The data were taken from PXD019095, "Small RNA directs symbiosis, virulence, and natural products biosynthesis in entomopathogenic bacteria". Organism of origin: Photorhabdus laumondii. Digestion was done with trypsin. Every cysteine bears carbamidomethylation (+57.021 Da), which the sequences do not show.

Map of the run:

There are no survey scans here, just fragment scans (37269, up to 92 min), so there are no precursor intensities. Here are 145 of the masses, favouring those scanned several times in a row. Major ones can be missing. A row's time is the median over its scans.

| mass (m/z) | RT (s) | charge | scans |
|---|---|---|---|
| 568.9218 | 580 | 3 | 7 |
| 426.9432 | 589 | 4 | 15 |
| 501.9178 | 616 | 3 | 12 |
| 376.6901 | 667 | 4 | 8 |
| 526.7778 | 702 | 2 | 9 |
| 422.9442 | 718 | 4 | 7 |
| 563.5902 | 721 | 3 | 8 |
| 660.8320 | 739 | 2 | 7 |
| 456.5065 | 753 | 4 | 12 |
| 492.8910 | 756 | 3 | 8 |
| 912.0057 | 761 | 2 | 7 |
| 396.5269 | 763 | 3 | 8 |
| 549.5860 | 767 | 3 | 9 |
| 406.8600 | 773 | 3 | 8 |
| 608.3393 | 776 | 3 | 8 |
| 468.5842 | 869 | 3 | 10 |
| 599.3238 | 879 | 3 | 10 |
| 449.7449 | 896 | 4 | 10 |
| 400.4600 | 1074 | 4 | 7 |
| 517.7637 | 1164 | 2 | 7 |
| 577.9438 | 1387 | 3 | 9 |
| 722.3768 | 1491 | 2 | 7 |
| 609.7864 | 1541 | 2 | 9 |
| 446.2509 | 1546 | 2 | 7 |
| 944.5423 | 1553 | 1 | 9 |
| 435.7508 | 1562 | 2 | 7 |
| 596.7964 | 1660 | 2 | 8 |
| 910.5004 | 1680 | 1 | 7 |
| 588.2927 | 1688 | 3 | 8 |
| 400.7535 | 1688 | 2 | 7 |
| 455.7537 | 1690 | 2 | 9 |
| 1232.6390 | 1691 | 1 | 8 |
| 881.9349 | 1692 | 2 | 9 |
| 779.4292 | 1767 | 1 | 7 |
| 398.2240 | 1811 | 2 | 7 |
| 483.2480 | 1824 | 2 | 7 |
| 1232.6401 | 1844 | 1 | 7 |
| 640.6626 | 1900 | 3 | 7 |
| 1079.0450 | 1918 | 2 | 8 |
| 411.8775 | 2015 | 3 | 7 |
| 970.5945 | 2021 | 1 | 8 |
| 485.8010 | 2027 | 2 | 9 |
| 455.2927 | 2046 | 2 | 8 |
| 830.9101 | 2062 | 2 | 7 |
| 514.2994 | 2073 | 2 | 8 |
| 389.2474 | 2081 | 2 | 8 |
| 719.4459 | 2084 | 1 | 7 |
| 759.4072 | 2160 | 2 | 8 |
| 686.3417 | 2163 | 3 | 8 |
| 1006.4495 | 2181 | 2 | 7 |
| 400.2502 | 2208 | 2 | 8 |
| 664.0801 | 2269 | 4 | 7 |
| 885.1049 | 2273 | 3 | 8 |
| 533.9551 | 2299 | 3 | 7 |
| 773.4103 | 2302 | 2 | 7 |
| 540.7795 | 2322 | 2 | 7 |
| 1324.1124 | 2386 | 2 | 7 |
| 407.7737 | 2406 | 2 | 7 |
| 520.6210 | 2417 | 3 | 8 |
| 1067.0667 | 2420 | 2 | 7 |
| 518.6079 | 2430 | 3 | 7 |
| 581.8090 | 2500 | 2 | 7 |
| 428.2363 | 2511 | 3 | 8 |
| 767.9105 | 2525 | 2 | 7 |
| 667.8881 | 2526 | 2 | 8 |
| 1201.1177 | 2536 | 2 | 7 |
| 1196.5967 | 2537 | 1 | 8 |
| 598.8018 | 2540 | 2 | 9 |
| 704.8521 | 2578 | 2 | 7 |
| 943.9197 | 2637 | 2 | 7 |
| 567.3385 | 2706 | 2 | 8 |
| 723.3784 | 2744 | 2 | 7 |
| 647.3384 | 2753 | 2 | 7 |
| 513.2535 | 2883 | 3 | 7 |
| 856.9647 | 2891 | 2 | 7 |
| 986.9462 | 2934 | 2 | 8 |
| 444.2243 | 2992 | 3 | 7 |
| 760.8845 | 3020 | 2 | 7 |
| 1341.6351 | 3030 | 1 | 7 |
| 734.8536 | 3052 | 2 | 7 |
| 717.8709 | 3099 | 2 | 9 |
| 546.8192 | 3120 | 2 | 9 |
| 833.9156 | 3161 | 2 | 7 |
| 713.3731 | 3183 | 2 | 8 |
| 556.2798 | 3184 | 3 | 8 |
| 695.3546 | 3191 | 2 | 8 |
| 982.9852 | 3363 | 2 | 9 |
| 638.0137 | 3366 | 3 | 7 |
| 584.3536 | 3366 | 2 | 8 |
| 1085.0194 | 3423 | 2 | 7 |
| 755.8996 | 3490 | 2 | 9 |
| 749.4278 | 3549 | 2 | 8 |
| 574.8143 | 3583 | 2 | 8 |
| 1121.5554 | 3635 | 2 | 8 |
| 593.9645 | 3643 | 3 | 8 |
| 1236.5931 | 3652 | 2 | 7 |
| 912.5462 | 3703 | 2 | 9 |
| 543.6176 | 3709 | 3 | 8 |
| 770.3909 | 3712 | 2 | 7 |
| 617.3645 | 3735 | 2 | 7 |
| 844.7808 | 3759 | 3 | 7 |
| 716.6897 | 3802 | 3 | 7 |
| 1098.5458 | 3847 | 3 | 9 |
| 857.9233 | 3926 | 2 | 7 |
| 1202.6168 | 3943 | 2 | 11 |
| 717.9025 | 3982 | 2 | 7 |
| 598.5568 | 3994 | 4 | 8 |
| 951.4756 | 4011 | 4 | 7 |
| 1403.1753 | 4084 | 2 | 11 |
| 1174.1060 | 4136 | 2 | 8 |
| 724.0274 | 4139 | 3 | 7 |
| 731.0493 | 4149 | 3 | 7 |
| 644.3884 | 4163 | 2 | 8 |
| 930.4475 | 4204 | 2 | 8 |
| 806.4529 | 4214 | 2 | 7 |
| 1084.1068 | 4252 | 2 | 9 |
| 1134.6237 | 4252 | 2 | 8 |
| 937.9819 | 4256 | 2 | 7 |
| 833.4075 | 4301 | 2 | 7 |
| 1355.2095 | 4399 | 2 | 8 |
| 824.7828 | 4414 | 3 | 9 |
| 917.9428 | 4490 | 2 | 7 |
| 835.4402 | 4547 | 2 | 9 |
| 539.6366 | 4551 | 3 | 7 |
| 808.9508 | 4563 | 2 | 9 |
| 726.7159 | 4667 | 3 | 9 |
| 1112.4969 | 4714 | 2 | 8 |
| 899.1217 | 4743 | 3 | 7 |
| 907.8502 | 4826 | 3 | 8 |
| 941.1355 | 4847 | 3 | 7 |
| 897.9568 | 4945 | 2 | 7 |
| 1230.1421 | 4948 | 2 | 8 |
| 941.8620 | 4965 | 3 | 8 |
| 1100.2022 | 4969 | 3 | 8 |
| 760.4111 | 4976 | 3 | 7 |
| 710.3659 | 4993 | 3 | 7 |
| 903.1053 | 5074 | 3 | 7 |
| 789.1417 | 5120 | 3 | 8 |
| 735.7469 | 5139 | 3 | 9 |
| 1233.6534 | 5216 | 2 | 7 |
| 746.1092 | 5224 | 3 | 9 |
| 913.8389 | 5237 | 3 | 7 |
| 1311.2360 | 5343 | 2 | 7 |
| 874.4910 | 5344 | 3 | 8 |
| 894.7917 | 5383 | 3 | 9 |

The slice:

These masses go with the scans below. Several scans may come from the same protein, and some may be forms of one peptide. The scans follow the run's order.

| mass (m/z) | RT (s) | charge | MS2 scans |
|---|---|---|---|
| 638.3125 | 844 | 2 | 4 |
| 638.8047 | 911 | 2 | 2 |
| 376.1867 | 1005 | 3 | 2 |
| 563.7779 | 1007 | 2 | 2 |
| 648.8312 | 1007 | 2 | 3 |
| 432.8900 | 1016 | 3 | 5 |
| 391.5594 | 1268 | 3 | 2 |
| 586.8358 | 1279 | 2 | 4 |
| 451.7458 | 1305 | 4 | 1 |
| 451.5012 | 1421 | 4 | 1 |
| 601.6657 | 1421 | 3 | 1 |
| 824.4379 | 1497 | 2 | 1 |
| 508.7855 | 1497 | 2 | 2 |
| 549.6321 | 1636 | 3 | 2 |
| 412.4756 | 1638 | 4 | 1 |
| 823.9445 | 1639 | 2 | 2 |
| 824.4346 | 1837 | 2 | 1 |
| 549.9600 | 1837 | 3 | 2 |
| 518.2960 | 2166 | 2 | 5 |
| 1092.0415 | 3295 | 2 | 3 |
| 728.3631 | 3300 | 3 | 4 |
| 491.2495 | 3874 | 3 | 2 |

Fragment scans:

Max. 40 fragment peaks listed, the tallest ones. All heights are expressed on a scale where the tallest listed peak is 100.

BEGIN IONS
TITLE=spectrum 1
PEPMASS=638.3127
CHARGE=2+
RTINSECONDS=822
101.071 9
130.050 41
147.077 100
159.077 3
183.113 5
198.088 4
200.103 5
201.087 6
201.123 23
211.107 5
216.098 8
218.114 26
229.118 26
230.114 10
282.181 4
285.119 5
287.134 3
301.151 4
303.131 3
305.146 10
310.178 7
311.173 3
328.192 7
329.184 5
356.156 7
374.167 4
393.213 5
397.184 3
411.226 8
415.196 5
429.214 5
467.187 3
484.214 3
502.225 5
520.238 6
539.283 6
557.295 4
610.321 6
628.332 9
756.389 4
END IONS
Ion assignments: 101.07 is Imm-Q; 130.05 is y1-NH3; 147.08 is y1; 159.08 is int SA; 198.09 is int QS-H2O; 200.10 is y2-H2O; 201.09 is y2-NH3; 201.12 is a2; 211.11 is b2-H2O; 216.10 is int QS; 218.11 is y2; 229.12 is b2; 230.11 is int TQ; 285.12 is int SQS-H2O; 287.13 is y3-H2O; 301.15 is int TQA; 303.13 is int SQS; 305.15 is y3; 310.18 is b3-H2O; 311.17 is int VTQ-H2O; 329.18 is int VTQ; 374.17 is int SQSA; 411.23 is b4-H2O; 415.20 is y4-H2O; 429.21 is int TQAQ; 502.23 is y5-H2O; 520.24 is y5; 539.28 is b5-H2O; 557.30 is b5; 610.32 is b6-H2O; 628.33 is b6; 756.39 is b7
Peptide: EVVTQAQSQSAQ
Assignment confidence: secure
Could also be: none found
Source protein: Outer membrane protein A (ompA, A0A6L9JDQ2)

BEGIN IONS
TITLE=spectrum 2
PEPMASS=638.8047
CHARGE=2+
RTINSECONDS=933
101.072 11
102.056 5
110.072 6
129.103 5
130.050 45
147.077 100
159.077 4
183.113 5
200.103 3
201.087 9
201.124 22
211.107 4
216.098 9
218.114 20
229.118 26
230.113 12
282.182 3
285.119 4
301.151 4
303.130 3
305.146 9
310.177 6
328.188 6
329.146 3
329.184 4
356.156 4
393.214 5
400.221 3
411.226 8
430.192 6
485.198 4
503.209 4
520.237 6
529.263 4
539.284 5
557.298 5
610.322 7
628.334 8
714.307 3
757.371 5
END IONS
Relative to scan 1, the neutral mass is about 0.98 Da heavier. Shared peaks include that scan's b2, b5, b6, y1, y2, y3 and y5. Moved by the same mass: scan 1's b7 to 757.37.
Ion assignments: 101.07 is Imm-Q; 102.06 is a1; 130.05 is y1-NH3; 147.08 is y1; 159.08 is int SA; 200.10 is y2-H2O; 201.09 is y2-NH3; 201.12 is a2; 211.11 is b2-H2O; 216.10 is int SQ; 218.11 is y2; 229.12 is b2; 230.11 is int TQ; 285.12 is int SQS-H2O; 301.15 is int TQA; 303.13 is int SQS; 305.15 is y3; 310.18 is b3-H2O; 328.19 is b3; 329.15 is int QAQ(deam); 329.18 is int VTQ; 400.22 is int VTQA; 411.23 is b4-H2O; 430.19 is int TQAQ(deam); 503.21 is y5-NH3; 520.24 is y5; 539.28 is b5-H2O; 557.30 is b5; 610.32 is b6-H2O; 628.33 is b6; 757.37 is b7
Peptide: EVVTQAQ(deam)SQSAQ
Assignment confidence: secure
Could also be: none found
Source protein: Outer membrane protein A (ompA, A0A6L9JDQ2)

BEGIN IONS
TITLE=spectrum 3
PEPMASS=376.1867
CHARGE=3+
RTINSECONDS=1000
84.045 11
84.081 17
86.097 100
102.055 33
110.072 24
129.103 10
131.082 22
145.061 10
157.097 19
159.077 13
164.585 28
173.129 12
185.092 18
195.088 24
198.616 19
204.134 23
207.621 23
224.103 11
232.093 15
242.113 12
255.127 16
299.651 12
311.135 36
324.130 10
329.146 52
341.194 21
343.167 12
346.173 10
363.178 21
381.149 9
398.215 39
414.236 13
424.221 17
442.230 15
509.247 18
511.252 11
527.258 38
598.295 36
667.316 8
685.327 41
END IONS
Ion assignments: 84.05 is Imm-E-H2O; 84.08 is Imm-K-NH3; 86.10 is Imm-L/I; 102.06 is Imm-E; 110.07 is Imm-H; 129.10 is y1-H2O; 131.08 is int SA-CO; 145.06 is int SG; 157.10 is a2; 159.08 is int SA; 185.09 is b2; 195.09 is int GH; 204.13 is y2; 224.10 is b3-H2O; 232.09 is int SGS; 242.11 is b3; 255.13 is y5-H2O++; 299.65 is y6++; 311.14 is b4-H2O; 324.13 is int EGH; 329.15 is b4; 341.19 is y3; 343.17 is y7++; 381.15 is int EGHG; 398.22 is y4; 414.24 is a5; 424.22 is b5-H2O; 442.23 is b5; 509.25 is y5-H2O; 511.25 is b6-H2O; 527.26 is y5; 598.30 is y6; 667.32 is y7-H2O; 685.33 is y7
Peptide: PSGSISAEGHGK
Assignment confidence: secure
Could also be: none found
Source protein: Outer membrane protein A (ompA, A0A6L9JDQ2)

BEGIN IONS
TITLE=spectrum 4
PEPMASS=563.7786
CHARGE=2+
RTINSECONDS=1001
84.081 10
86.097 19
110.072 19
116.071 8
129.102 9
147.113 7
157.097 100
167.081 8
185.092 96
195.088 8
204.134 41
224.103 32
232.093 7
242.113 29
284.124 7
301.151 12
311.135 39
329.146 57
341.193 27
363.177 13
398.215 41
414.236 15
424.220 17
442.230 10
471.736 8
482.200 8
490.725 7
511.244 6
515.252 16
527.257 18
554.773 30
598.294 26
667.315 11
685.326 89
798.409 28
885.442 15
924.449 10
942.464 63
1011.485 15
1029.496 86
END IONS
Same neutral mass as scan 3, in a different charge state and at about the same time. The peaks in common include scan 3's b4, b5, y2, y3, y4, y5, y6 and y7.
Ion assignments: 84.08 is Imm-K-NH3; 86.10 is Imm-L/I; 110.07 is Imm-H; 129.10 is y1-H2O; 147.11 is y1; 157.10 is a2; 167.08 is b2-H2O; 185.09 is b2; 195.09 is int GH; 204.13 is y2; 224.10 is b3-H2O; 232.09 is int SGS; 242.11 is b3; 301.15 is a4; 311.14 is b4-H2O; 329.15 is b4; 341.19 is y3; 398.22 is y4; 414.24 is a5; 424.22 is b5-H2O; 442.23 is b5; 471.74 is y10++; 490.73 is b11++; 515.25 is y11++; 527.26 is y5; 554.77 is prec-H2O++; 598.29 is y6; 667.32 is y7-H2O; 685.33 is y7; 798.41 is y8; 885.44 is y9; 924.45 is y10-H2O; 942.46 is y10; 1011.49 is y11-H2O; 1029.50 is y11
Peptide: PSGSISAEGHGK
Assignment confidence: secure
Could also be: none found
Source protein: Outer membrane protein A (ompA, A0A6L9JDQ2)

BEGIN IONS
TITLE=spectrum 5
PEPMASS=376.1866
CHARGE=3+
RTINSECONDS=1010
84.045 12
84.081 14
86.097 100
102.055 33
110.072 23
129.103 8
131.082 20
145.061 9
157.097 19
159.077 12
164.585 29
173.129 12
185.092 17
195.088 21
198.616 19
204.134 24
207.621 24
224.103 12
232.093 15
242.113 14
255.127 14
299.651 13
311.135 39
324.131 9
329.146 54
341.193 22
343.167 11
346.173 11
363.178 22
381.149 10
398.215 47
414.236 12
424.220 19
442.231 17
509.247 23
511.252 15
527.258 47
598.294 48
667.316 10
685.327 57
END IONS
The same precursor as scan 3 and at about the same time. Shared peaks include scan 3's y2, y3, y4, y5, y6, y6++, y7 and y7++.
Ion assignments: 84.05 is Imm-E-H2O; 84.08 is Imm-K-NH3; 86.10 is Imm-L/I; 102.06 is Imm-E; 110.07 is Imm-H; 129.10 is y1-H2O; 131.08 is int SA-CO; 145.06 is int SG; 157.10 is a2; 159.08 is int SA; 185.09 is b2; 195.09 is int GH; 204.13 is y2; 224.10 is b3-H2O; 232.09 is int SGS; 242.11 is b3; 255.13 is y5-H2O++; 299.65 is y6++; 311.14 is b4-H2O; 324.13 is int EGH; 329.15 is b4; 341.19 is y3; 343.17 is y7++; 381.15 is int EGHG; 398.22 is y4; 414.24 is a5; 424.22 is b5-H2O; 442.23 is b5; 509.25 is y5-H2O; 511.25 is b6-H2O; 527.26 is y5; 598.29 is y6; 667.32 is y7-H2O; 685.33 is y7
Peptide: PSGSISAEGHGK
Assignment confidence: secure
Could also be: none found
Source protein: Outer membrane protein A (ompA, A0A6L9JDQ2)

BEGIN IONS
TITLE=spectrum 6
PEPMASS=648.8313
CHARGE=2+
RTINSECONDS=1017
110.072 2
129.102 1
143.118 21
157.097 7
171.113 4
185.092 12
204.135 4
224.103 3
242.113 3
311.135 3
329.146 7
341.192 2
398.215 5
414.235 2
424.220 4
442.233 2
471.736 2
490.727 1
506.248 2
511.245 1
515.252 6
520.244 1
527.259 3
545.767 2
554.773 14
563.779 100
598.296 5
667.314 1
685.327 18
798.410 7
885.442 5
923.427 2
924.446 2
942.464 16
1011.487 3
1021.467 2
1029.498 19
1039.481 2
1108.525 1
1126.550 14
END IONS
Against scan 4, this peptide measures about 170.11 Da heavier. Recurring here: scan 4's y6, y7, y8, y9, y10, y10++, y11 and y11++.
Ion assignments: 110.07 is Imm-H; 129.10 is y1-H2O; 143.12 is a2; 157.10 is int PS-CO; 171.11 is b2; 185.09 is int PS; 204.14 is y2; 224.10 is int PSG-H2O; 242.11 is int PSG; 329.15 is int PSGS; 341.19 is y3; 398.22 is y4; 442.23 is int PSGSI; 471.74 is y10++; 506.25 is y11-H2O++; 515.25 is y11++; 527.26 is y5; 554.77 is y12-H2O++; 563.78 is y12++; 598.30 is y6; 667.31 is y7-H2O; 685.33 is y7; 798.41 is y8; 885.44 is y9; 924.45 is y10-H2O; 942.46 is y10; 1011.49 is y11-H2O; 1029.50 is y11; 1126.55 is y12
Peptide: GIPSGSISAEGHGK
Assignment confidence: secure
Could also be: none found
Source protein: Outer membrane protein A (ompA, A0A6L9JDQ2)

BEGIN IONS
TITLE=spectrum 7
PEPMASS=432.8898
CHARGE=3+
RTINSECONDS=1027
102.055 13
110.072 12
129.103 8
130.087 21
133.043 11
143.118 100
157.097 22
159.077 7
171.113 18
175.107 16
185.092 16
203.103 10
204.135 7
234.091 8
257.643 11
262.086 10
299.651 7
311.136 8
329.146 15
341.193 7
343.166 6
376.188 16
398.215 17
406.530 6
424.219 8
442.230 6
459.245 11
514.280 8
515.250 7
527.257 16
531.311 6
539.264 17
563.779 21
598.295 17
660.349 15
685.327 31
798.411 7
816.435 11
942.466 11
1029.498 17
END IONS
The same neutral mass as scan 6, in a different charge state and at about the same time. Recurring here: scan 6's y5, y6, y7, y8, y10, y11, y11++ and y12++.
Ion assignments: 102.06 is Imm-E; 110.07 is Imm-H; 129.10 is y1-H2O; 130.09 is y1-NH3; 143.12 is a2; 157.10 is int PS-CO; 159.08 is int SA; 171.11 is b2; 185.09 is int PS; 204.14 is y2; 299.65 is y6++; 329.15 is int PSGS; 341.19 is y3; 343.17 is y7++; 376.19 is y12+++; 398.22 is y4; 442.23 is int PSGSI; 515.25 is y11++; 527.26 is y5; 563.78 is y12++; 598.30 is y6; 685.33 is y7; 798.41 is y8; 942.47 is y10; 1029.50 is y11
Peptide: GIPSGSISAEGHGK
Assignment confidence: secure
Could also be: none found
Source protein: Outer membrane protein A (ompA, A0A6L9JDQ2)

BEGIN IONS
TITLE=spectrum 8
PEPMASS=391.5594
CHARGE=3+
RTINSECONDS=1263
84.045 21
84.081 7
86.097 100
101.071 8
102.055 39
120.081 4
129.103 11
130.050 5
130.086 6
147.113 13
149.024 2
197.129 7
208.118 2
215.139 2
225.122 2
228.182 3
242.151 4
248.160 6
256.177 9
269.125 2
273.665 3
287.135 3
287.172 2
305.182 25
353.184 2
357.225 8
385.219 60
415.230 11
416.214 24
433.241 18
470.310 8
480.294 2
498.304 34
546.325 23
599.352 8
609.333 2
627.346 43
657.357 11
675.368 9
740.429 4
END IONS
Ion assignments: 84.05 is Imm-E-H2O; 84.08 is Imm-K-NH3; 86.10 is Imm-L/I; 101.07 is Imm-Q; 102.06 is Imm-E; 120.08 is b2-NH3++; 129.10 is y1-H2O; 130.09 is y1-NH3; 147.11 is y1; 208.12 is y4-H2O++; 228.18 is a2; 242.15 is int IQ; 248.16 is y2; 256.18 is b2; 269.13 is int QGT-H2O; 273.67 is y5++; 287.14 is int QGT; 287.17 is y3-H2O; 305.18 is y3; 357.23 is a3; 385.22 is b3; 415.23 is y4-H2O; 416.21 is y4-NH3; 433.24 is y4; 470.31 is a4; 480.29 is b4-H2O; 498.30 is b4; 546.33 is y5; 599.35 is a5; 609.33 is b5-H2O; 627.35 is b5; 657.36 is y6-H2O; 675.37 is y6; 740.43 is b6
Peptide: RVEIEIQGTK
Assignment confidence: secure
Could also be: none found
Source protein: Outer membrane protein A (ompA, A0A6L9JDQ2)

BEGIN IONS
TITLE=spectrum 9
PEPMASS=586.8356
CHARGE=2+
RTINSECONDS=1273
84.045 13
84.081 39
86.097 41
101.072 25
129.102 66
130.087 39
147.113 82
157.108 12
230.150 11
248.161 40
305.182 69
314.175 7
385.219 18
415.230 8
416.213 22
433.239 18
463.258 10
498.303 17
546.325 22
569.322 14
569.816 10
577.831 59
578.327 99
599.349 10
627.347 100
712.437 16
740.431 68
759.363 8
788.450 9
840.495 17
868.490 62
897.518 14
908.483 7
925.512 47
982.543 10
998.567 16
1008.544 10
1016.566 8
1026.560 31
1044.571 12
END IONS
The same neutral mass as scan 8, in a different charge state and at about the same time. The peaks in common include that scan's b4, b5, b6, y1, y2, y3, y4 and y5.
Ion assignments: 84.05 is Imm-E-H2O; 84.08 is Imm-K-NH3; 86.10 is Imm-L/I; 101.07 is Imm-Q; 129.10 is y1-H2O; 130.09 is y1-NH3; 147.11 is y1; 230.15 is y2-H2O; 248.16 is y2; 305.18 is y3; 314.18 is b5++; 385.22 is b3; 415.23 is y4-H2O; 416.21 is y4-NH3; 433.24 is y4; 463.26 is b8++; 498.30 is b4; 546.33 is y5; 577.83 is prec-H2O++; 578.33 is prec-NH3++; 599.35 is a5; 627.35 is b5; 712.44 is a6; 740.43 is b6; 788.45 is y7; 840.50 is a7; 868.49 is b7; 897.52 is a8; 908.48 is b8-NH3; 925.51 is b8; 998.57 is a9; 1008.54 is b9-H2O; 1016.57 is y9; 1026.56 is b9
Peptide: RVEIEIQGTK
Assignment confidence: secure
Could also be: none found
Source protein: Outer membrane protein A (ompA, A0A6L9JDQ2)

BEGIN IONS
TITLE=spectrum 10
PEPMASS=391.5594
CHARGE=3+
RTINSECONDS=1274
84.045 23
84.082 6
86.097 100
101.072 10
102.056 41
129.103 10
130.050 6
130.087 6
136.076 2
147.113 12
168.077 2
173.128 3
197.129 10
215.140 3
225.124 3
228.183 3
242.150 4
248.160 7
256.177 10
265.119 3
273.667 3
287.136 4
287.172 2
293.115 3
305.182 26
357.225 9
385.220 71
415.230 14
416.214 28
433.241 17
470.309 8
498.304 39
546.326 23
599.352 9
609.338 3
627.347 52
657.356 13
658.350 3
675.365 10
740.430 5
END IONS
The same precursor as scan 8 and at about the same time. The peaks in common include scan 8's b6, y1, y2, y3, y4, y5, y5++ and y6.
Ion assignments: 84.05 is Imm-E-H2O; 84.08 is Imm-K-NH3; 86.10 is Imm-L/I; 101.07 is Imm-Q; 102.06 is Imm-E; 129.10 is y1-H2O; 130.09 is y1-NH3; 147.11 is y1; 228.18 is a2; 242.15 is int IQ; 248.16 is y2; 256.18 is b2; 273.67 is y5++; 287.14 is int QGT; 287.17 is y3-H2O; 305.18 is y3; 357.23 is a3; 385.22 is b3; 415.23 is y4-H2O; 416.21 is y4-NH3; 433.24 is y4; 470.31 is a4; 498.30 is b4; 546.33 is y5; 599.35 is a5; 609.34 is b5-H2O; 627.35 is b5; 657.36 is y6-H2O; 658.35 is y6-H2O 13C; 675.37 is y6; 740.43 is b6
Peptide: RVEIEIQGTK
Assignment confidence: secure
Could also be: none found
Source protein: Outer membrane protein A (ompA, A0A6L9JDQ2)

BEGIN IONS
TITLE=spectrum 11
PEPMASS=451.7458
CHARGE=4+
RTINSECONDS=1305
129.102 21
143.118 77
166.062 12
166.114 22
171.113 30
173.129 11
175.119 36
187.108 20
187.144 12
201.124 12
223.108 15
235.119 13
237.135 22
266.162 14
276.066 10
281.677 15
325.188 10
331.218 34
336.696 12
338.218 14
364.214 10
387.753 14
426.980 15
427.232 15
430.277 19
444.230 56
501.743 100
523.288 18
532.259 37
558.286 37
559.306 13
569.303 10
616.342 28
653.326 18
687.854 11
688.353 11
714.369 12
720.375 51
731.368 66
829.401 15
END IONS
Ion assignments: 166.11 is y2++; 175.12 is y1; 237.14 is b2; 266.16 is int HK; 276.07 is int N(deam)C; 325.19 is int PNL; 331.22 is y2; 336.70 is b6-NH3++; 364.21 is y6++; 426.98 is y14++++; 427.23 is y14++++ 13C; 444.23 is y7++; 501.74 is y8++; 523.29 is y13+++; 558.29 is y9++; 720.38 is y12++
Peptide: VHKPNLIN(deam)CLAPDRR
Assignment confidence: secure
Could also be: none found
Source protein: Outer membrane protein A (ompA, A0A6L9JDQ2)

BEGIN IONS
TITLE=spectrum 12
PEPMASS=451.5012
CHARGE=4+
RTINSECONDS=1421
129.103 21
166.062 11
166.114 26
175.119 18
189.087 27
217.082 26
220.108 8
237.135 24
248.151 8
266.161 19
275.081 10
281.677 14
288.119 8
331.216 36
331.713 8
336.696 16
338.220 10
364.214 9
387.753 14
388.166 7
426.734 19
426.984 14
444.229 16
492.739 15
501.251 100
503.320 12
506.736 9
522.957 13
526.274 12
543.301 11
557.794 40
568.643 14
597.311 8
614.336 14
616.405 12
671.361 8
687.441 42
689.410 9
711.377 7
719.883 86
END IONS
Compared with scan 11, the neutral mass is about 0.98 Da lighter. The peaks in common include that scan's b2, y1, y2++, y6++ and y7++. Shifted by that mass, divided by the ion's charge: that scan's y8++ to 501.25, y9++ to 557.79, y12++ to 719.88, y13+++ to 522.96, y14++++ to 426.73.
Ion assignments: 166.11 is y2++; 175.12 is y1; 237.14 is b2; 266.16 is int HK; 275.08 is int NC; 336.70 is b6-NH3++; 364.21 is y6++; 388.17 is int INC; 426.73 is y14++++; 426.98 is y14++++ 13C; 444.23 is y7++; 492.74 is y8-NH3++; 501.25 is y8++; 522.96 is y13+++; 526.27 is y4-NH3; 543.30 is y4; 557.79 is y9++; 568.64 is y14+++; 597.31 is y5-NH3; 614.34 is y5; 671.36 is y11++; 689.41 is b6; 711.38 is y12-NH3++; 719.88 is y12++
Peptide: VHKPNLINCLAPDRR
Assignment confidence: secure
Could also be: none found
Source protein: Outer membrane protein A (ompA, A0A6L9JDQ2)
Another precursor seems to contribute: SEALTAIAK, charge 2, m/z 452.26; its peaks: 217.08 is b2; 288.12 is b3; 503.32 is y5; 616.41 is y6; 687.44 is y7

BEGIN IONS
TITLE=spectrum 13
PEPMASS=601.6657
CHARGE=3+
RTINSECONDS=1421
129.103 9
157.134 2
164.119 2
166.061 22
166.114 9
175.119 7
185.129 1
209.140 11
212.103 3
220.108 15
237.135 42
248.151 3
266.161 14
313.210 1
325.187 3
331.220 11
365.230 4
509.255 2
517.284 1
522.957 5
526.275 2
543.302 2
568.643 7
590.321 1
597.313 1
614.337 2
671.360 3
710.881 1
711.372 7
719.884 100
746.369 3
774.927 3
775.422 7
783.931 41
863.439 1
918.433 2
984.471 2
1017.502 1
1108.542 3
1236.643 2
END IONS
The same neutral mass as scan 12, at another charge and at about the same time. Recurring here: scan 12's y1, y2++, y4, y5, y11++, y12++, y13+++ and y14+++.
Ion assignments: 157.13 is int LA-CO; 166.11 is y2++; 175.12 is y1; 185.13 is int LA; 209.14 is a2; 212.10 is int PN; 237.14 is b2; 266.16 is int HK; 313.21 is y2-H2O; 325.19 is int PNL; 331.22 is y2; 365.23 is b3; 522.96 is y13+++; 526.28 is y4-NH3; 543.30 is y4; 568.64 is y14+++; 597.31 is y5-NH3; 614.34 is y5; 671.36 is y11++; 710.88 is y12-H2O++; 711.37 is y12-NH3++; 719.88 is y12++; 774.93 is y13-H2O++; 775.42 is y13-NH3++; 783.93 is y13++; 984.47 is y8-NH3
Peptide: VHKPNLINCLAPDRR
Assignment confidence: secure
Could also be: none found
Source protein: Outer membrane protein A (ompA, A0A6L9JDQ2)

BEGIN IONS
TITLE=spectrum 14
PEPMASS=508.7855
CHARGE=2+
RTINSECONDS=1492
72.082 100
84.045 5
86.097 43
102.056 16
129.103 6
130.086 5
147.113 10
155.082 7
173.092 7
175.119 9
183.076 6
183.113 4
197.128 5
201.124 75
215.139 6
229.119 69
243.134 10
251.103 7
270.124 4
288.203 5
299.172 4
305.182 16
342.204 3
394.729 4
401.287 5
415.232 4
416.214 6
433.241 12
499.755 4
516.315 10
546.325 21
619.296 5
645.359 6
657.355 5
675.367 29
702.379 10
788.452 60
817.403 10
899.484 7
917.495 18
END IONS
Compared with scan 8, this peptide measures about 156.10 Da lighter. The peaks in common include scan 8's y1, y3, y4, y5 and y6. Moved by the same mass: scan 8's b3 to 229.12 (b2 here), b4 to 342.20 (b3 here).
Ion assignments: 72.08 is Imm-V; 84.05 is Imm-E-H2O; 86.10 is Imm-L/I; 102.06 is Imm-E; 129.10 is y1-H2O; 130.09 is y1-NH3; 147.11 is y1; 201.12 is a2; 215.14 is int EI-CO; 229.12 is b2; 243.13 is int EI; 299.17 is int IQG; 305.18 is y3; 342.20 is b3; 394.73 is y7++; 415.23 is y4-H2O; 416.21 is y4-NH3; 433.24 is y4; 546.33 is y5; 657.36 is y6-H2O; 675.37 is y6; 788.45 is y7; 899.48 is y8-H2O; 917.50 is y8
Peptide: VEIEIQGTK
Assignment confidence: secure
Could also be: none found
Source protein: Outer membrane protein A (ompA, A0A6L9JDQ2)

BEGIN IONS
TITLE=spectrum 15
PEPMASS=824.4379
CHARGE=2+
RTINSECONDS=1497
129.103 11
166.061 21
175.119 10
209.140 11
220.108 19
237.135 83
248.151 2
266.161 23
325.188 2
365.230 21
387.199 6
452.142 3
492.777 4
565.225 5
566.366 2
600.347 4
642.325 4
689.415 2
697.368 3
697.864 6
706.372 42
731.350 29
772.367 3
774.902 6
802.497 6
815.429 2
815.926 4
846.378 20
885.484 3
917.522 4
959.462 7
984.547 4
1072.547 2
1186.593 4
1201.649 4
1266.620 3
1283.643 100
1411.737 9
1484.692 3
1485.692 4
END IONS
Relative to scan 11, the neutral mass is about 156.09 Da lighter. Recurring here: that scan's b2 and y1. Moved by the same mass, divided by the ion's charge: that scan's y12++ to 642.33 (y11++ here).
Ion assignments: 175.12 is y1; 209.14 is a2; 237.14 is b2; 266.16 is int HK; 325.19 is int PNL; 365.23 is b3; 387.20 is y3; 642.33 is y11++; 689.42 is b6; 697.37 is y12-H2O++; 697.86 is y12-NH3++; 706.37 is y12++; 731.35 is y6; 774.90 is y13++; 802.50 is b7; 815.43 is prec-H2O++; 815.93 is prec-NH3++; 846.38 is y7; 917.52 is b8; 959.46 is y8; 1072.55 is y9; 1186.59 is y10; 1266.62 is y11-NH3; 1283.64 is y11; 1411.74 is y12
Peptide: VHKPNLIN(deam)CLAPDR
Assignment confidence: secure
Could also be: none found
Source protein: Outer membrane protein A (ompA, A0A6L9JDQ2)

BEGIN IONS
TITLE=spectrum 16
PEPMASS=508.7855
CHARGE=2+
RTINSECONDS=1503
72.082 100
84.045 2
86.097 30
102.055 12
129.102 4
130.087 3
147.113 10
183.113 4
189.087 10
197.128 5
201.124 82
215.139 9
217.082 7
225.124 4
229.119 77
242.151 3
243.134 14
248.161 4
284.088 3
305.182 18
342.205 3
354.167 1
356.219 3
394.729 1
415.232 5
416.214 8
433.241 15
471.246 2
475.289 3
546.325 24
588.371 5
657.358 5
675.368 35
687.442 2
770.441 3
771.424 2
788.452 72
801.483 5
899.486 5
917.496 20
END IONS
Same precursor as scan 14 and at about the same time. Shared peaks include scan 14's y1, y3, y4, y5, y6, y7, y7++ and y8.
Ion assignments: 72.08 is Imm-V; 84.05 is Imm-E-H2O; 86.10 is Imm-L/I; 102.06 is Imm-E; 129.10 is y1-H2O; 130.09 is y1-NH3; 147.11 is y1; 201.12 is a2; 215.14 is int EI-CO; 225.12 is int EI-H2O; 229.12 is b2; 242.15 is int IQ; 243.13 is int EI; 248.16 is y2; 305.18 is y3; 342.21 is b3; 356.22 is int IEI; 394.73 is y7++; 415.23 is y4-H2O; 416.21 is y4-NH3; 433.24 is y4; 471.25 is b4; 546.33 is y5; 657.36 is y6-H2O; 675.37 is y6; 770.44 is y7-H2O; 771.42 is y7-NH3; 788.45 is y7; 899.49 is y8-H2O; 917.50 is y8
Peptide: VEIEIQGTK
Assignment confidence: secure
Could also be: none found
Source protein: Outer membrane protein A (ompA, A0A6L9JDQ2)

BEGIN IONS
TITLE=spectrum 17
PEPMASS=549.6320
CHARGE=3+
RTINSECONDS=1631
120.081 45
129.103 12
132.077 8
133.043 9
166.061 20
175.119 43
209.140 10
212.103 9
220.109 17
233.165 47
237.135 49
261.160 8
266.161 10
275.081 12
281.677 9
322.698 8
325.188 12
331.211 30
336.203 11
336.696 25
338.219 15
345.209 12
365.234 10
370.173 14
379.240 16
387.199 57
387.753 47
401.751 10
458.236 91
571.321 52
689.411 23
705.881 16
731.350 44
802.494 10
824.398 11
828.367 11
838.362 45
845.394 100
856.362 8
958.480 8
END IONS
Relative to scan 15, this peptide measures about 0.99 Da lighter. Recurring here: that scan's b2, b3, b6, b7, y1, y3 and y6. Shifted by that mass, divided by the ion's charge: that scan's y7 to 845.39, y8 to 958.48, y12++ to 705.88.
Ion assignments: 133.04 is Imm-C(cam); 175.12 is y1; 209.14 is a2; 212.10 is int PN; 237.14 is b2; 266.16 is int HK; 275.08 is int NC; 325.19 is int PNL; 336.20 is b6-H2O++; 336.70 is b6-NH3++; 345.21 is b6++; 365.23 is b3; 370.17 is y3-NH3; 387.20 is y3; 401.75 is b7++; 458.24 is y4; 571.32 is y5; 689.41 is b6; 705.88 is y12++; 731.35 is y6; 802.49 is b7; 828.37 is y7-NH3; 845.39 is y7; 958.48 is y8
Peptide: VHKPNLINCLAPDR
Assignment confidence: secure
Could also be: none found
Source protein: Outer membrane protein A (ompA, A0A6L9JDQ2)

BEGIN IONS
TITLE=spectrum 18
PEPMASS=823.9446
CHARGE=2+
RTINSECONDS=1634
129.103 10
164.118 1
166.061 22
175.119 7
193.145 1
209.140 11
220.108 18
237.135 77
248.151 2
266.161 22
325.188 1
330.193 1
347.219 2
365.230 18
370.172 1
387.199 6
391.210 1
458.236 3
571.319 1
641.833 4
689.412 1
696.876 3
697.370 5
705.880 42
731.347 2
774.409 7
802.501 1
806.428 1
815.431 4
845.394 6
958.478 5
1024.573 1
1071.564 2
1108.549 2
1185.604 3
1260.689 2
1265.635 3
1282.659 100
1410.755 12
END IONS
The same neutral mass as scan 17, at another charge and at about the same time. The peaks in common include scan 17's y1, y3, y4, y5, y6, y7, y8 and y12++.
Ion assignments: 175.12 is y1; 209.14 is a2; 237.14 is b2; 266.16 is int HK; 325.19 is int PNL; 347.22 is b3-H2O; 365.23 is b3; 370.17 is y3-NH3; 387.20 is y3; 458.24 is y4; 571.32 is y5; 641.83 is y11++; 689.41 is b6; 696.88 is y12-H2O++; 697.37 is y12-NH3++; 705.88 is y12++; 731.35 is y6; 774.41 is y13++; 802.50 is b7; 815.43 is prec-NH3++; 845.39 is y7; 958.48 is y8; 1071.56 is y9; 1185.60 is y10; 1260.69 is b11; 1265.64 is y11-NH3; 1282.66 is y11; 1410.76 is y12
Peptide: VHKPNLINCLAPDR
Assignment confidence: secure
Could also be: none found
Source protein: Outer membrane protein A (ompA, A0A6L9JDQ2)

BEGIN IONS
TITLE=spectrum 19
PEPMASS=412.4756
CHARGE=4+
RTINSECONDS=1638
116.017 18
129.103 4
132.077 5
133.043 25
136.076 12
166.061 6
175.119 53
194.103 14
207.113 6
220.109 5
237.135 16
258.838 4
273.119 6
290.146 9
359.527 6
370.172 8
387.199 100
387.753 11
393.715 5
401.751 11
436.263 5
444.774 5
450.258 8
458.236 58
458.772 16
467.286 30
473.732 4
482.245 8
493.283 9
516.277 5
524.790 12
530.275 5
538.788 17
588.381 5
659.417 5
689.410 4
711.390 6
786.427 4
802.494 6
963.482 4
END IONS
Same neutral mass as scan 17, in a different charge state and at about the same time. Recurring here: that scan's b2, b6, b7, b7++, y1, y3 and y4.
Ion assignments: 133.04 is Imm-C(cam); 175.12 is y1; 194.10 is y3++; 237.14 is b2; 273.12 is y2-NH3; 290.15 is y2; 359.53 is b9+++; 370.17 is y3-NH3; 387.20 is y3; 401.75 is b7++; 450.26 is b8-NH3++; 458.24 is y4; 458.77 is b8++; 530.28 is b9-NH3++; 538.79 is b9++; 689.41 is b6; 802.49 is b7
Peptide: VHKPNLINCLAPDR
Assignment confidence: secure
Could also be: none found
Source protein: Outer membrane protein A (ompA, A0A6L9JDQ2)

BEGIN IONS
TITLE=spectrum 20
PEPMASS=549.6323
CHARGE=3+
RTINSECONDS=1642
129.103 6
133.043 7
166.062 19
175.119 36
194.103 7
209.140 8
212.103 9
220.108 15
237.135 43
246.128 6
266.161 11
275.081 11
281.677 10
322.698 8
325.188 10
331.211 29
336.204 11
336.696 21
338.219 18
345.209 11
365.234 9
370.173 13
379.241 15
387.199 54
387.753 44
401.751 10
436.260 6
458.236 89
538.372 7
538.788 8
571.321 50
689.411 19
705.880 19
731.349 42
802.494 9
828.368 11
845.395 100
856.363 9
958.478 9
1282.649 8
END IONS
Same neutral mass as scan 18, in a different charge state and at about the same time. Shared peaks include scan 18's y3, y4, y5, y6, y7, y8, y11 and y12++.
Ion assignments: 133.04 is Imm-C(cam); 175.12 is y1; 194.10 is y3++; 209.14 is a2; 212.10 is int PN; 237.14 is b2; 266.16 is int HK; 275.08 is int NC; 325.19 is int PNL; 336.20 is b6-H2O++; 336.70 is b6-NH3++; 345.21 is b6++; 365.23 is b3; 370.17 is y3-NH3; 387.20 is y3; 401.75 is b7++; 458.24 is y4; 538.79 is b9++; 571.32 is y5; 689.41 is b6; 705.88 is y12++; 731.35 is y6; 802.49 is b7; 828.37 is y7-NH3; 845.40 is y7; 958.48 is y8; 1282.65 is y11
Peptide: VHKPNLINCLAPDR
Assignment confidence: secure
Could also be: none found
Source protein: Outer membrane protein A (ompA, A0A6L9JDQ2)

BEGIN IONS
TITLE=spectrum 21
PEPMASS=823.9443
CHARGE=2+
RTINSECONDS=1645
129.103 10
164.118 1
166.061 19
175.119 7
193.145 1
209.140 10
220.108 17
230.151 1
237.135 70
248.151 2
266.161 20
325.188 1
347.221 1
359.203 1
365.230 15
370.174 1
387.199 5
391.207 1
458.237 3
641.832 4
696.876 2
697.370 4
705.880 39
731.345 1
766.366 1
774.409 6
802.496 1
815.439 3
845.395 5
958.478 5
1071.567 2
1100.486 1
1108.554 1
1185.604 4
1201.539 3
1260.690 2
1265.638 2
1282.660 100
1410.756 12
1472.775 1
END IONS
Same neutral mass as scan 17, at another charge and at about the same time. Recurring here: that scan's b7, y1, y3, y4, y6, y7, y8 and y12++.
Ion assignments: 175.12 is y1; 209.14 is a2; 237.14 is b2; 266.16 is int HK; 325.19 is int PNL; 347.22 is b3-H2O; 365.23 is b3; 370.17 is y3-NH3; 387.20 is y3; 458.24 is y4; 641.83 is y11++; 696.88 is y12-H2O++; 697.37 is y12-NH3++; 705.88 is y12++; 731.35 is y6; 774.41 is y13++; 802.50 is b7; 815.44 is prec-NH3++; 845.40 is y7; 958.48 is y8; 1071.57 is y9; 1185.60 is y10; 1260.69 is b11; 1265.64 is y11-NH3; 1282.66 is y11; 1410.76 is y12; 1472.78 is b13
Peptide: VHKPNLINCLAPDR
Assignment confidence: secure
Could also be: none found
Source protein: Outer membrane protein A (ompA, A0A6L9JDQ2)

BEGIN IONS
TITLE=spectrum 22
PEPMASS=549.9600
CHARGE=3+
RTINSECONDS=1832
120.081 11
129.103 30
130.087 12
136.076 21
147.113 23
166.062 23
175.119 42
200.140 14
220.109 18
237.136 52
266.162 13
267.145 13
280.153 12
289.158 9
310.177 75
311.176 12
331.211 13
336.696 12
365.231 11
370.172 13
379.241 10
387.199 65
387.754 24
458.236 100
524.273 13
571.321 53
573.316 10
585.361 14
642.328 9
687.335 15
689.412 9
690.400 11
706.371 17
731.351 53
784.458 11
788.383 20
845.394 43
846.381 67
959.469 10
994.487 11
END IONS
Same neutral mass as scan 15, in a different charge state, but 6 min later. Shared peaks include scan 15's b6, y1, y3, y6, y7, y8, y11++ and y12++.
Ion assignments: 175.12 is y1; 237.14 is b2; 266.16 is int HK; 280.15 is b5-NH3++; 336.70 is b6-NH3++; 365.23 is b3; 370.17 is y3-NH3; 387.20 is y3; 458.24 is y4; 571.32 is y5; 642.33 is y11++; 689.41 is b6; 706.37 is y12++; 731.35 is y6; 846.38 is y7; 959.47 is y8
Peptide: VHKPNLIN(deam)CLAPDR
Assignment confidence: favoured
Could also be: VHKPN(deam)LINCLAPDR [outside chance]
The fragments leave the site open.
Source protein: Outer membrane protein A (ompA, A0A6L9JDQ2)

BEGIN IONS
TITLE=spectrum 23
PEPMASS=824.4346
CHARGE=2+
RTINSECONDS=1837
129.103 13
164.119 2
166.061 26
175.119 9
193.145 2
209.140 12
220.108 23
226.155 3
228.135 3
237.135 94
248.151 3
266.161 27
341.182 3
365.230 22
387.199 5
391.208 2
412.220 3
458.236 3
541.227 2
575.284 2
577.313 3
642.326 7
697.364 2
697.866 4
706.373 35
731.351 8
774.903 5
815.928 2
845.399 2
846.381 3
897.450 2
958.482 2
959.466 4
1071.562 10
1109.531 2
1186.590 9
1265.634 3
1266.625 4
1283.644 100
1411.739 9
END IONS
The same precursor as scan 15, but 6 min later. A modification may sit on another residue here, which would move the fragments between the two sites. Recurring here: that scan's y3, y6, y10, y11, y11++, y12, y12++ and y13++.
Ion assignments: 175.12 is y1; 209.14 is a2; 226.16 is int KP; 228.14 is int IN; 237.14 is b2; 266.16 is int HK; 341.18 is int KPN(deam); 365.23 is b3; 387.20 is y3; 458.24 is y4; 577.31 is b5; 642.33 is y11++; 697.36 is y12-H2O++; 697.87 is y12-NH3++; 706.37 is y12++; 731.35 is y6; 774.90 is y13++; 815.93 is prec-NH3++; 845.40 is y7; 958.48 is y8; 1071.56 is y9; 1186.59 is y10; 1265.63 is y11-H2O; 1266.63 is y11-NH3; 1283.64 is y11; 1411.74 is y12
Peptide: VHKPN(deam)LINCLAPDR
Assignment confidence: secure
Could also be: none found
Source protein: Outer membrane protein A (ompA, A0A6L9JDQ2)

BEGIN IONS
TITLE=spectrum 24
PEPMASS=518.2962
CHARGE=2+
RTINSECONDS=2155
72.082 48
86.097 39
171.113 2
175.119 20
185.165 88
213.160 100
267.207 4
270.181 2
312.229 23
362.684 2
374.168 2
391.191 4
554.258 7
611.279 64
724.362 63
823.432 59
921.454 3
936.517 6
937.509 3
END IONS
Ion assignments: 72.08 is Imm-V; 86.10 is Imm-L/I; 171.11 is int LG; 175.12 is y1; 185.17 is a2; 213.16 is b2; 270.18 is int VLG; 312.23 is b3; 362.68 is y6++; 374.17 is y3-NH3; 391.19 is y3; 554.26 is y4; 611.28 is y5; 724.36 is y6; 823.43 is y7; 936.52 is y8; 937.51 is y8 13C
Peptide: VLVLGYTDR
Assignment confidence: secure
Could also be: none found
Source protein: Outer membrane protein A (ompA, A0A6L9JDQ2)

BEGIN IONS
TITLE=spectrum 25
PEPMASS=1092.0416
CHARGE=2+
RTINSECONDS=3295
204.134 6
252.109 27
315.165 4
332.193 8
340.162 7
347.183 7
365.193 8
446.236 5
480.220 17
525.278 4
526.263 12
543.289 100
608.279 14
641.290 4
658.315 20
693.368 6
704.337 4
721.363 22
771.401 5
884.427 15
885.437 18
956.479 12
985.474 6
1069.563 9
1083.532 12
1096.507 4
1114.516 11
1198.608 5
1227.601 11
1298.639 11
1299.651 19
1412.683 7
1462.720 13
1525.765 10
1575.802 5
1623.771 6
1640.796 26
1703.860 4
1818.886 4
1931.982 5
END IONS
Ion assignments: 204.13 is y2; 252.11 is b2; 315.17 is y3-NH3; 332.19 is y3; 340.16 is int PNQ; 347.18 is b3-H2O; 365.19 is b3; 446.24 is y4; 480.22 is b4; 526.26 is y5-NH3; 543.29 is y5; 608.28 is b5; 641.29 is y6-NH3; 658.32 is y6; 693.37 is a6; 704.34 is b6-NH3; 721.36 is b6; 771.40 is y7; 884.43 is b7; 885.44 is y8; 956.48 is y9; 985.47 is b8; 1069.56 is y10; 1083.53 is prec-NH3++; 1096.51 is b9-H2O; 1114.52 is b9; 1198.61 is y11; 1227.60 is b10; 1298.64 is b11; 1299.65 is y12; 1412.68 is b12; 1462.72 is y13; 1525.77 is b13; 1575.80 is y14; 1623.77 is b14-NH3; 1640.80 is b14; 1703.86 is y15; 1818.89 is y16; 1931.98 is y17
Peptide: HNLDQLYTELANIDPNQGK
Assignment confidence: secure
Could also be: none found
Source protein: Outer membrane protein A (ompA, A0A6L9JDQ2)

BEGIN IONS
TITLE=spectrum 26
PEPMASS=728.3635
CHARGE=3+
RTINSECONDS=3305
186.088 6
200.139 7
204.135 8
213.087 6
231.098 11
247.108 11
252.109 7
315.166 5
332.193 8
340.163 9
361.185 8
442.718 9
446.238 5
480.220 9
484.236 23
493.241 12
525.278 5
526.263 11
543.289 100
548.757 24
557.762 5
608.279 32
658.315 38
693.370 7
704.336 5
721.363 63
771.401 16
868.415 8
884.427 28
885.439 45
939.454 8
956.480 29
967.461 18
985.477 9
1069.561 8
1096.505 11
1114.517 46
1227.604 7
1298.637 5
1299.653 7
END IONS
Same neutral mass as scan 25, in a different charge state and at about the same time. Shared peaks include that scan's y4, y5, y6, y7, y8, y9, y10 and y12.
Ion assignments: 186.09 is int AN; 204.14 is y2; 213.09 is int DP; 231.10 is int TE; 252.11 is b2; 315.17 is y3-NH3; 332.19 is y3; 340.16 is int PNQ; 361.19 is b6++; 442.72 is b7++; 446.24 is y4; 480.22 is b4; 484.24 is b8-H2O++; 493.24 is b8++; 526.26 is y5-NH3; 543.29 is y5; 548.76 is b9-H2O++; 557.76 is b9++; 608.28 is b5; 658.32 is y6; 693.37 is a6; 704.34 is b6-NH3; 721.36 is b6; 771.40 is y7; 868.42 is y8-NH3; 884.43 is b7; 885.44 is y8; 939.45 is y9-NH3; 956.48 is y9; 967.46 is b8-H2O; 985.48 is b8; 1069.56 is y10; 1096.51 is b9-H2O; 1114.52 is b9; 1227.60 is b10; 1298.64 is b11; 1299.65 is y12
Peptide: HNLDQLYTELANIDPNQGK
Assignment confidence: secure
Could also be: none found
Source protein: Outer membrane protein A (ompA, A0A6L9JDQ2)

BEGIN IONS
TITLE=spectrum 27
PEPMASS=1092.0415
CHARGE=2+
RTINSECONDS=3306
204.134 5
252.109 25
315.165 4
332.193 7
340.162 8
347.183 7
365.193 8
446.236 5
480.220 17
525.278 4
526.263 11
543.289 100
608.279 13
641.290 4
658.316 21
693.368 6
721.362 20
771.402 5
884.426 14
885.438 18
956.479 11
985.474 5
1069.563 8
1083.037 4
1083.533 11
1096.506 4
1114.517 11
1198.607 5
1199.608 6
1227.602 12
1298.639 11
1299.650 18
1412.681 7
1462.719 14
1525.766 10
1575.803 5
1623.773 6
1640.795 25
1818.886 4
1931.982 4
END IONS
Same precursor as scan 25 and at about the same time. Shared peaks include scan 25's y9, y10, y11, y12, y13, y14, y16 and y17.
Ion assignments: 204.13 is y2; 252.11 is b2; 315.17 is y3-NH3; 332.19 is y3; 340.16 is int PNQ; 347.18 is b3-H2O; 365.19 is b3; 446.24 is y4; 480.22 is b4; 526.26 is y5-NH3; 543.29 is y5; 608.28 is b5; 641.29 is y6-NH3; 658.32 is y6; 693.37 is a6; 721.36 is b6; 771.40 is y7; 884.43 is b7; 885.44 is y8; 956.48 is y9; 985.47 is b8; 1069.56 is y10; 1083.04 is prec-H2O++; 1083.53 is prec-NH3++; 1096.51 is b9-H2O; 1114.52 is b9; 1198.61 is y11; 1199.61 is a10; 1227.60 is b10; 1298.64 is b11; 1299.65 is y12; 1412.68 is b12; 1462.72 is y13; 1525.77 is b13; 1575.80 is y14; 1623.77 is b14-NH3; 1640.80 is b14; 1818.89 is y16; 1931.98 is y17
Peptide: HNLDQLYTELANIDPNQGK
Assignment confidence: secure
Could also be: none found
Source protein: Outer membrane protein A (ompA, A0A6L9JDQ2)

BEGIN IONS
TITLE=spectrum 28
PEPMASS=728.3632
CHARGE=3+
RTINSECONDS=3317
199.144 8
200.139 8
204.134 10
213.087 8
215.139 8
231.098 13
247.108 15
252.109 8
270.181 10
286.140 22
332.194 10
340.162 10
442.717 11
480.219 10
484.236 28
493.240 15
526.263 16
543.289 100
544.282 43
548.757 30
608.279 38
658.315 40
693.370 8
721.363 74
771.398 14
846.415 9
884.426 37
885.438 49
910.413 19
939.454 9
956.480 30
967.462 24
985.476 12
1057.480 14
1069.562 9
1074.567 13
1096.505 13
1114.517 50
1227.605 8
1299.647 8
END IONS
Same neutral mass as scan 27, in a different charge state and at about the same time. Shared peaks include scan 27's y3, y5, y6, y7, y8, y9, y10 and y12.
Ion assignments: 204.13 is y2; 213.09 is int DP; 231.10 is int TE; 252.11 is b2; 332.19 is y3; 340.16 is int PNQ; 442.72 is b7++; 480.22 is b4; 484.24 is b8-H2O++; 493.24 is b8++; 526.26 is y5-NH3; 543.29 is y5; 548.76 is b9-H2O++; 608.28 is b5; 658.32 is y6; 693.37 is a6; 721.36 is b6; 771.40 is y7; 884.43 is b7; 885.44 is y8; 939.45 is y9-NH3; 956.48 is y9; 967.46 is b8-H2O; 985.48 is b8; 1069.56 is y10; 1096.51 is b9-H2O; 1114.52 is b9; 1227.61 is b10; 1299.65 is y12
Peptide: HNLDQLYTELANIDPNQGK
Assignment confidence: secure
Could also be: none found
Source protein: Outer membrane protein A (ompA, A0A6L9JDQ2)

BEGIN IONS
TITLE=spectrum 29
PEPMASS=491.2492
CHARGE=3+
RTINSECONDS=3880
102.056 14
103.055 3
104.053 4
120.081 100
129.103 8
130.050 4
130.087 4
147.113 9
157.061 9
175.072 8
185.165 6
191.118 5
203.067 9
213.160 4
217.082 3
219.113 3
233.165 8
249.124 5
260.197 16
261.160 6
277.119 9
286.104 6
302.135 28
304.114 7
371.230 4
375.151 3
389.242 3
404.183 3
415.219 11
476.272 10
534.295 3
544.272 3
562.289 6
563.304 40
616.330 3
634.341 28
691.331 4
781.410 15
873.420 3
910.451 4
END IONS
Ion assignments: 102.06 is Imm-E; 120.08 is Imm-F; 129.10 is y1-H2O; 130.09 is y1-NH3; 147.11 is y1; 175.07 is a2; 185.17 is int VL-CO; 191.12 is int FA-CO; 203.07 is b2; 213.16 is int VL; 217.08 is int SE; 219.11 is int FA; 233.17 is int LF-CO; 249.12 is int FE-CO; 260.20 is y2; 261.16 is int LF; 277.12 is int FE; 286.10 is int SSE-H2O; 302.14 is b3; 304.11 is int SSE; 371.23 is y3-H2O; 375.15 is int ASSE; 389.24 is y3; 415.22 is b4; 476.27 is y4; 534.30 is a5; 544.27 is b5-H2O; 562.29 is b5; 563.30 is y5; 616.33 is y6-H2O; 634.34 is y6; 691.33 is b6; 781.41 is y7; 910.45 is y8
Peptide: SDVLFEFASSELK
Assignment confidence: secure
Could also be: none found
Source protein: Outer membrane protein A (ompA, A0A6L9JDQ2)

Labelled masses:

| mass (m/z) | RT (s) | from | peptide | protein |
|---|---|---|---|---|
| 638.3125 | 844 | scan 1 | EVVTQAQSQSAQ | ompA |
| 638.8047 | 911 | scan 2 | EVVTQAQ(deam)SQSAQ | ompA |
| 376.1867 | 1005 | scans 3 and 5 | PSGSISAEGHGK | ompA |
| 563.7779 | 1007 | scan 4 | PSGSISAEGHGK | ompA |
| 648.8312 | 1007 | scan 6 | GIPSGSISAEGHGK | ompA |
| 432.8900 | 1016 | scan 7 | GIPSGSISAEGHGK | ompA |
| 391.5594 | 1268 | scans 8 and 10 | RVEIEIQGTK | ompA |
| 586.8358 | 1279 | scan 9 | RVEIEIQGTK | ompA |
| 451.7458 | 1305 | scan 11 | VHKPNLIN(deam)CLAPDRR | ompA |
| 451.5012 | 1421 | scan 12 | VHKPNLINCLAPDRR | ompA |
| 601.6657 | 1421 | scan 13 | VHKPNLINCLAPDRR | ompA |
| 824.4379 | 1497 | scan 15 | VHKPNLIN(deam)CLAPDR | ompA |
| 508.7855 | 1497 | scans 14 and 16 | VEIEIQGTK | ompA |
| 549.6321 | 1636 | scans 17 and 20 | VHKPNLINCLAPDR | ompA |
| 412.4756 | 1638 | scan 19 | VHKPNLINCLAPDR | ompA |
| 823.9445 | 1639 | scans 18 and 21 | VHKPNLINCLAPDR | ompA |
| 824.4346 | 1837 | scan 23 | VHKPN(deam)LINCLAPDR | ompA |
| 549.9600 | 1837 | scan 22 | VHKPNLIN(deam)CLAPDR (site uncertain) | ompA |
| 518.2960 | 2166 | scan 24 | VLVLGYTDR | ompA |
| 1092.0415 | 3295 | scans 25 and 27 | HNLDQLYTELANIDPNQGK | ompA |
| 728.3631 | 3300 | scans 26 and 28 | HNLDQLYTELANIDPNQGK | ompA |
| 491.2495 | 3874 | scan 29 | SDVLFEFASSELK | ompA |

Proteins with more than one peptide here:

- Scans 1, 2, 3, 4, 5, 6, 7, 8, 9, 10, 11, 12, 13, 14, 15, 16, 17, 18, 19, 20, 21, 22, 23, 24, 25, 26, 27, 28 and 29: 10 peptides of Outer membrane protein A (ompA, A0A6L9JDQ2). These scans cover residues 238-250, 255-282, 308-321 and 333-368 of its 368 residues.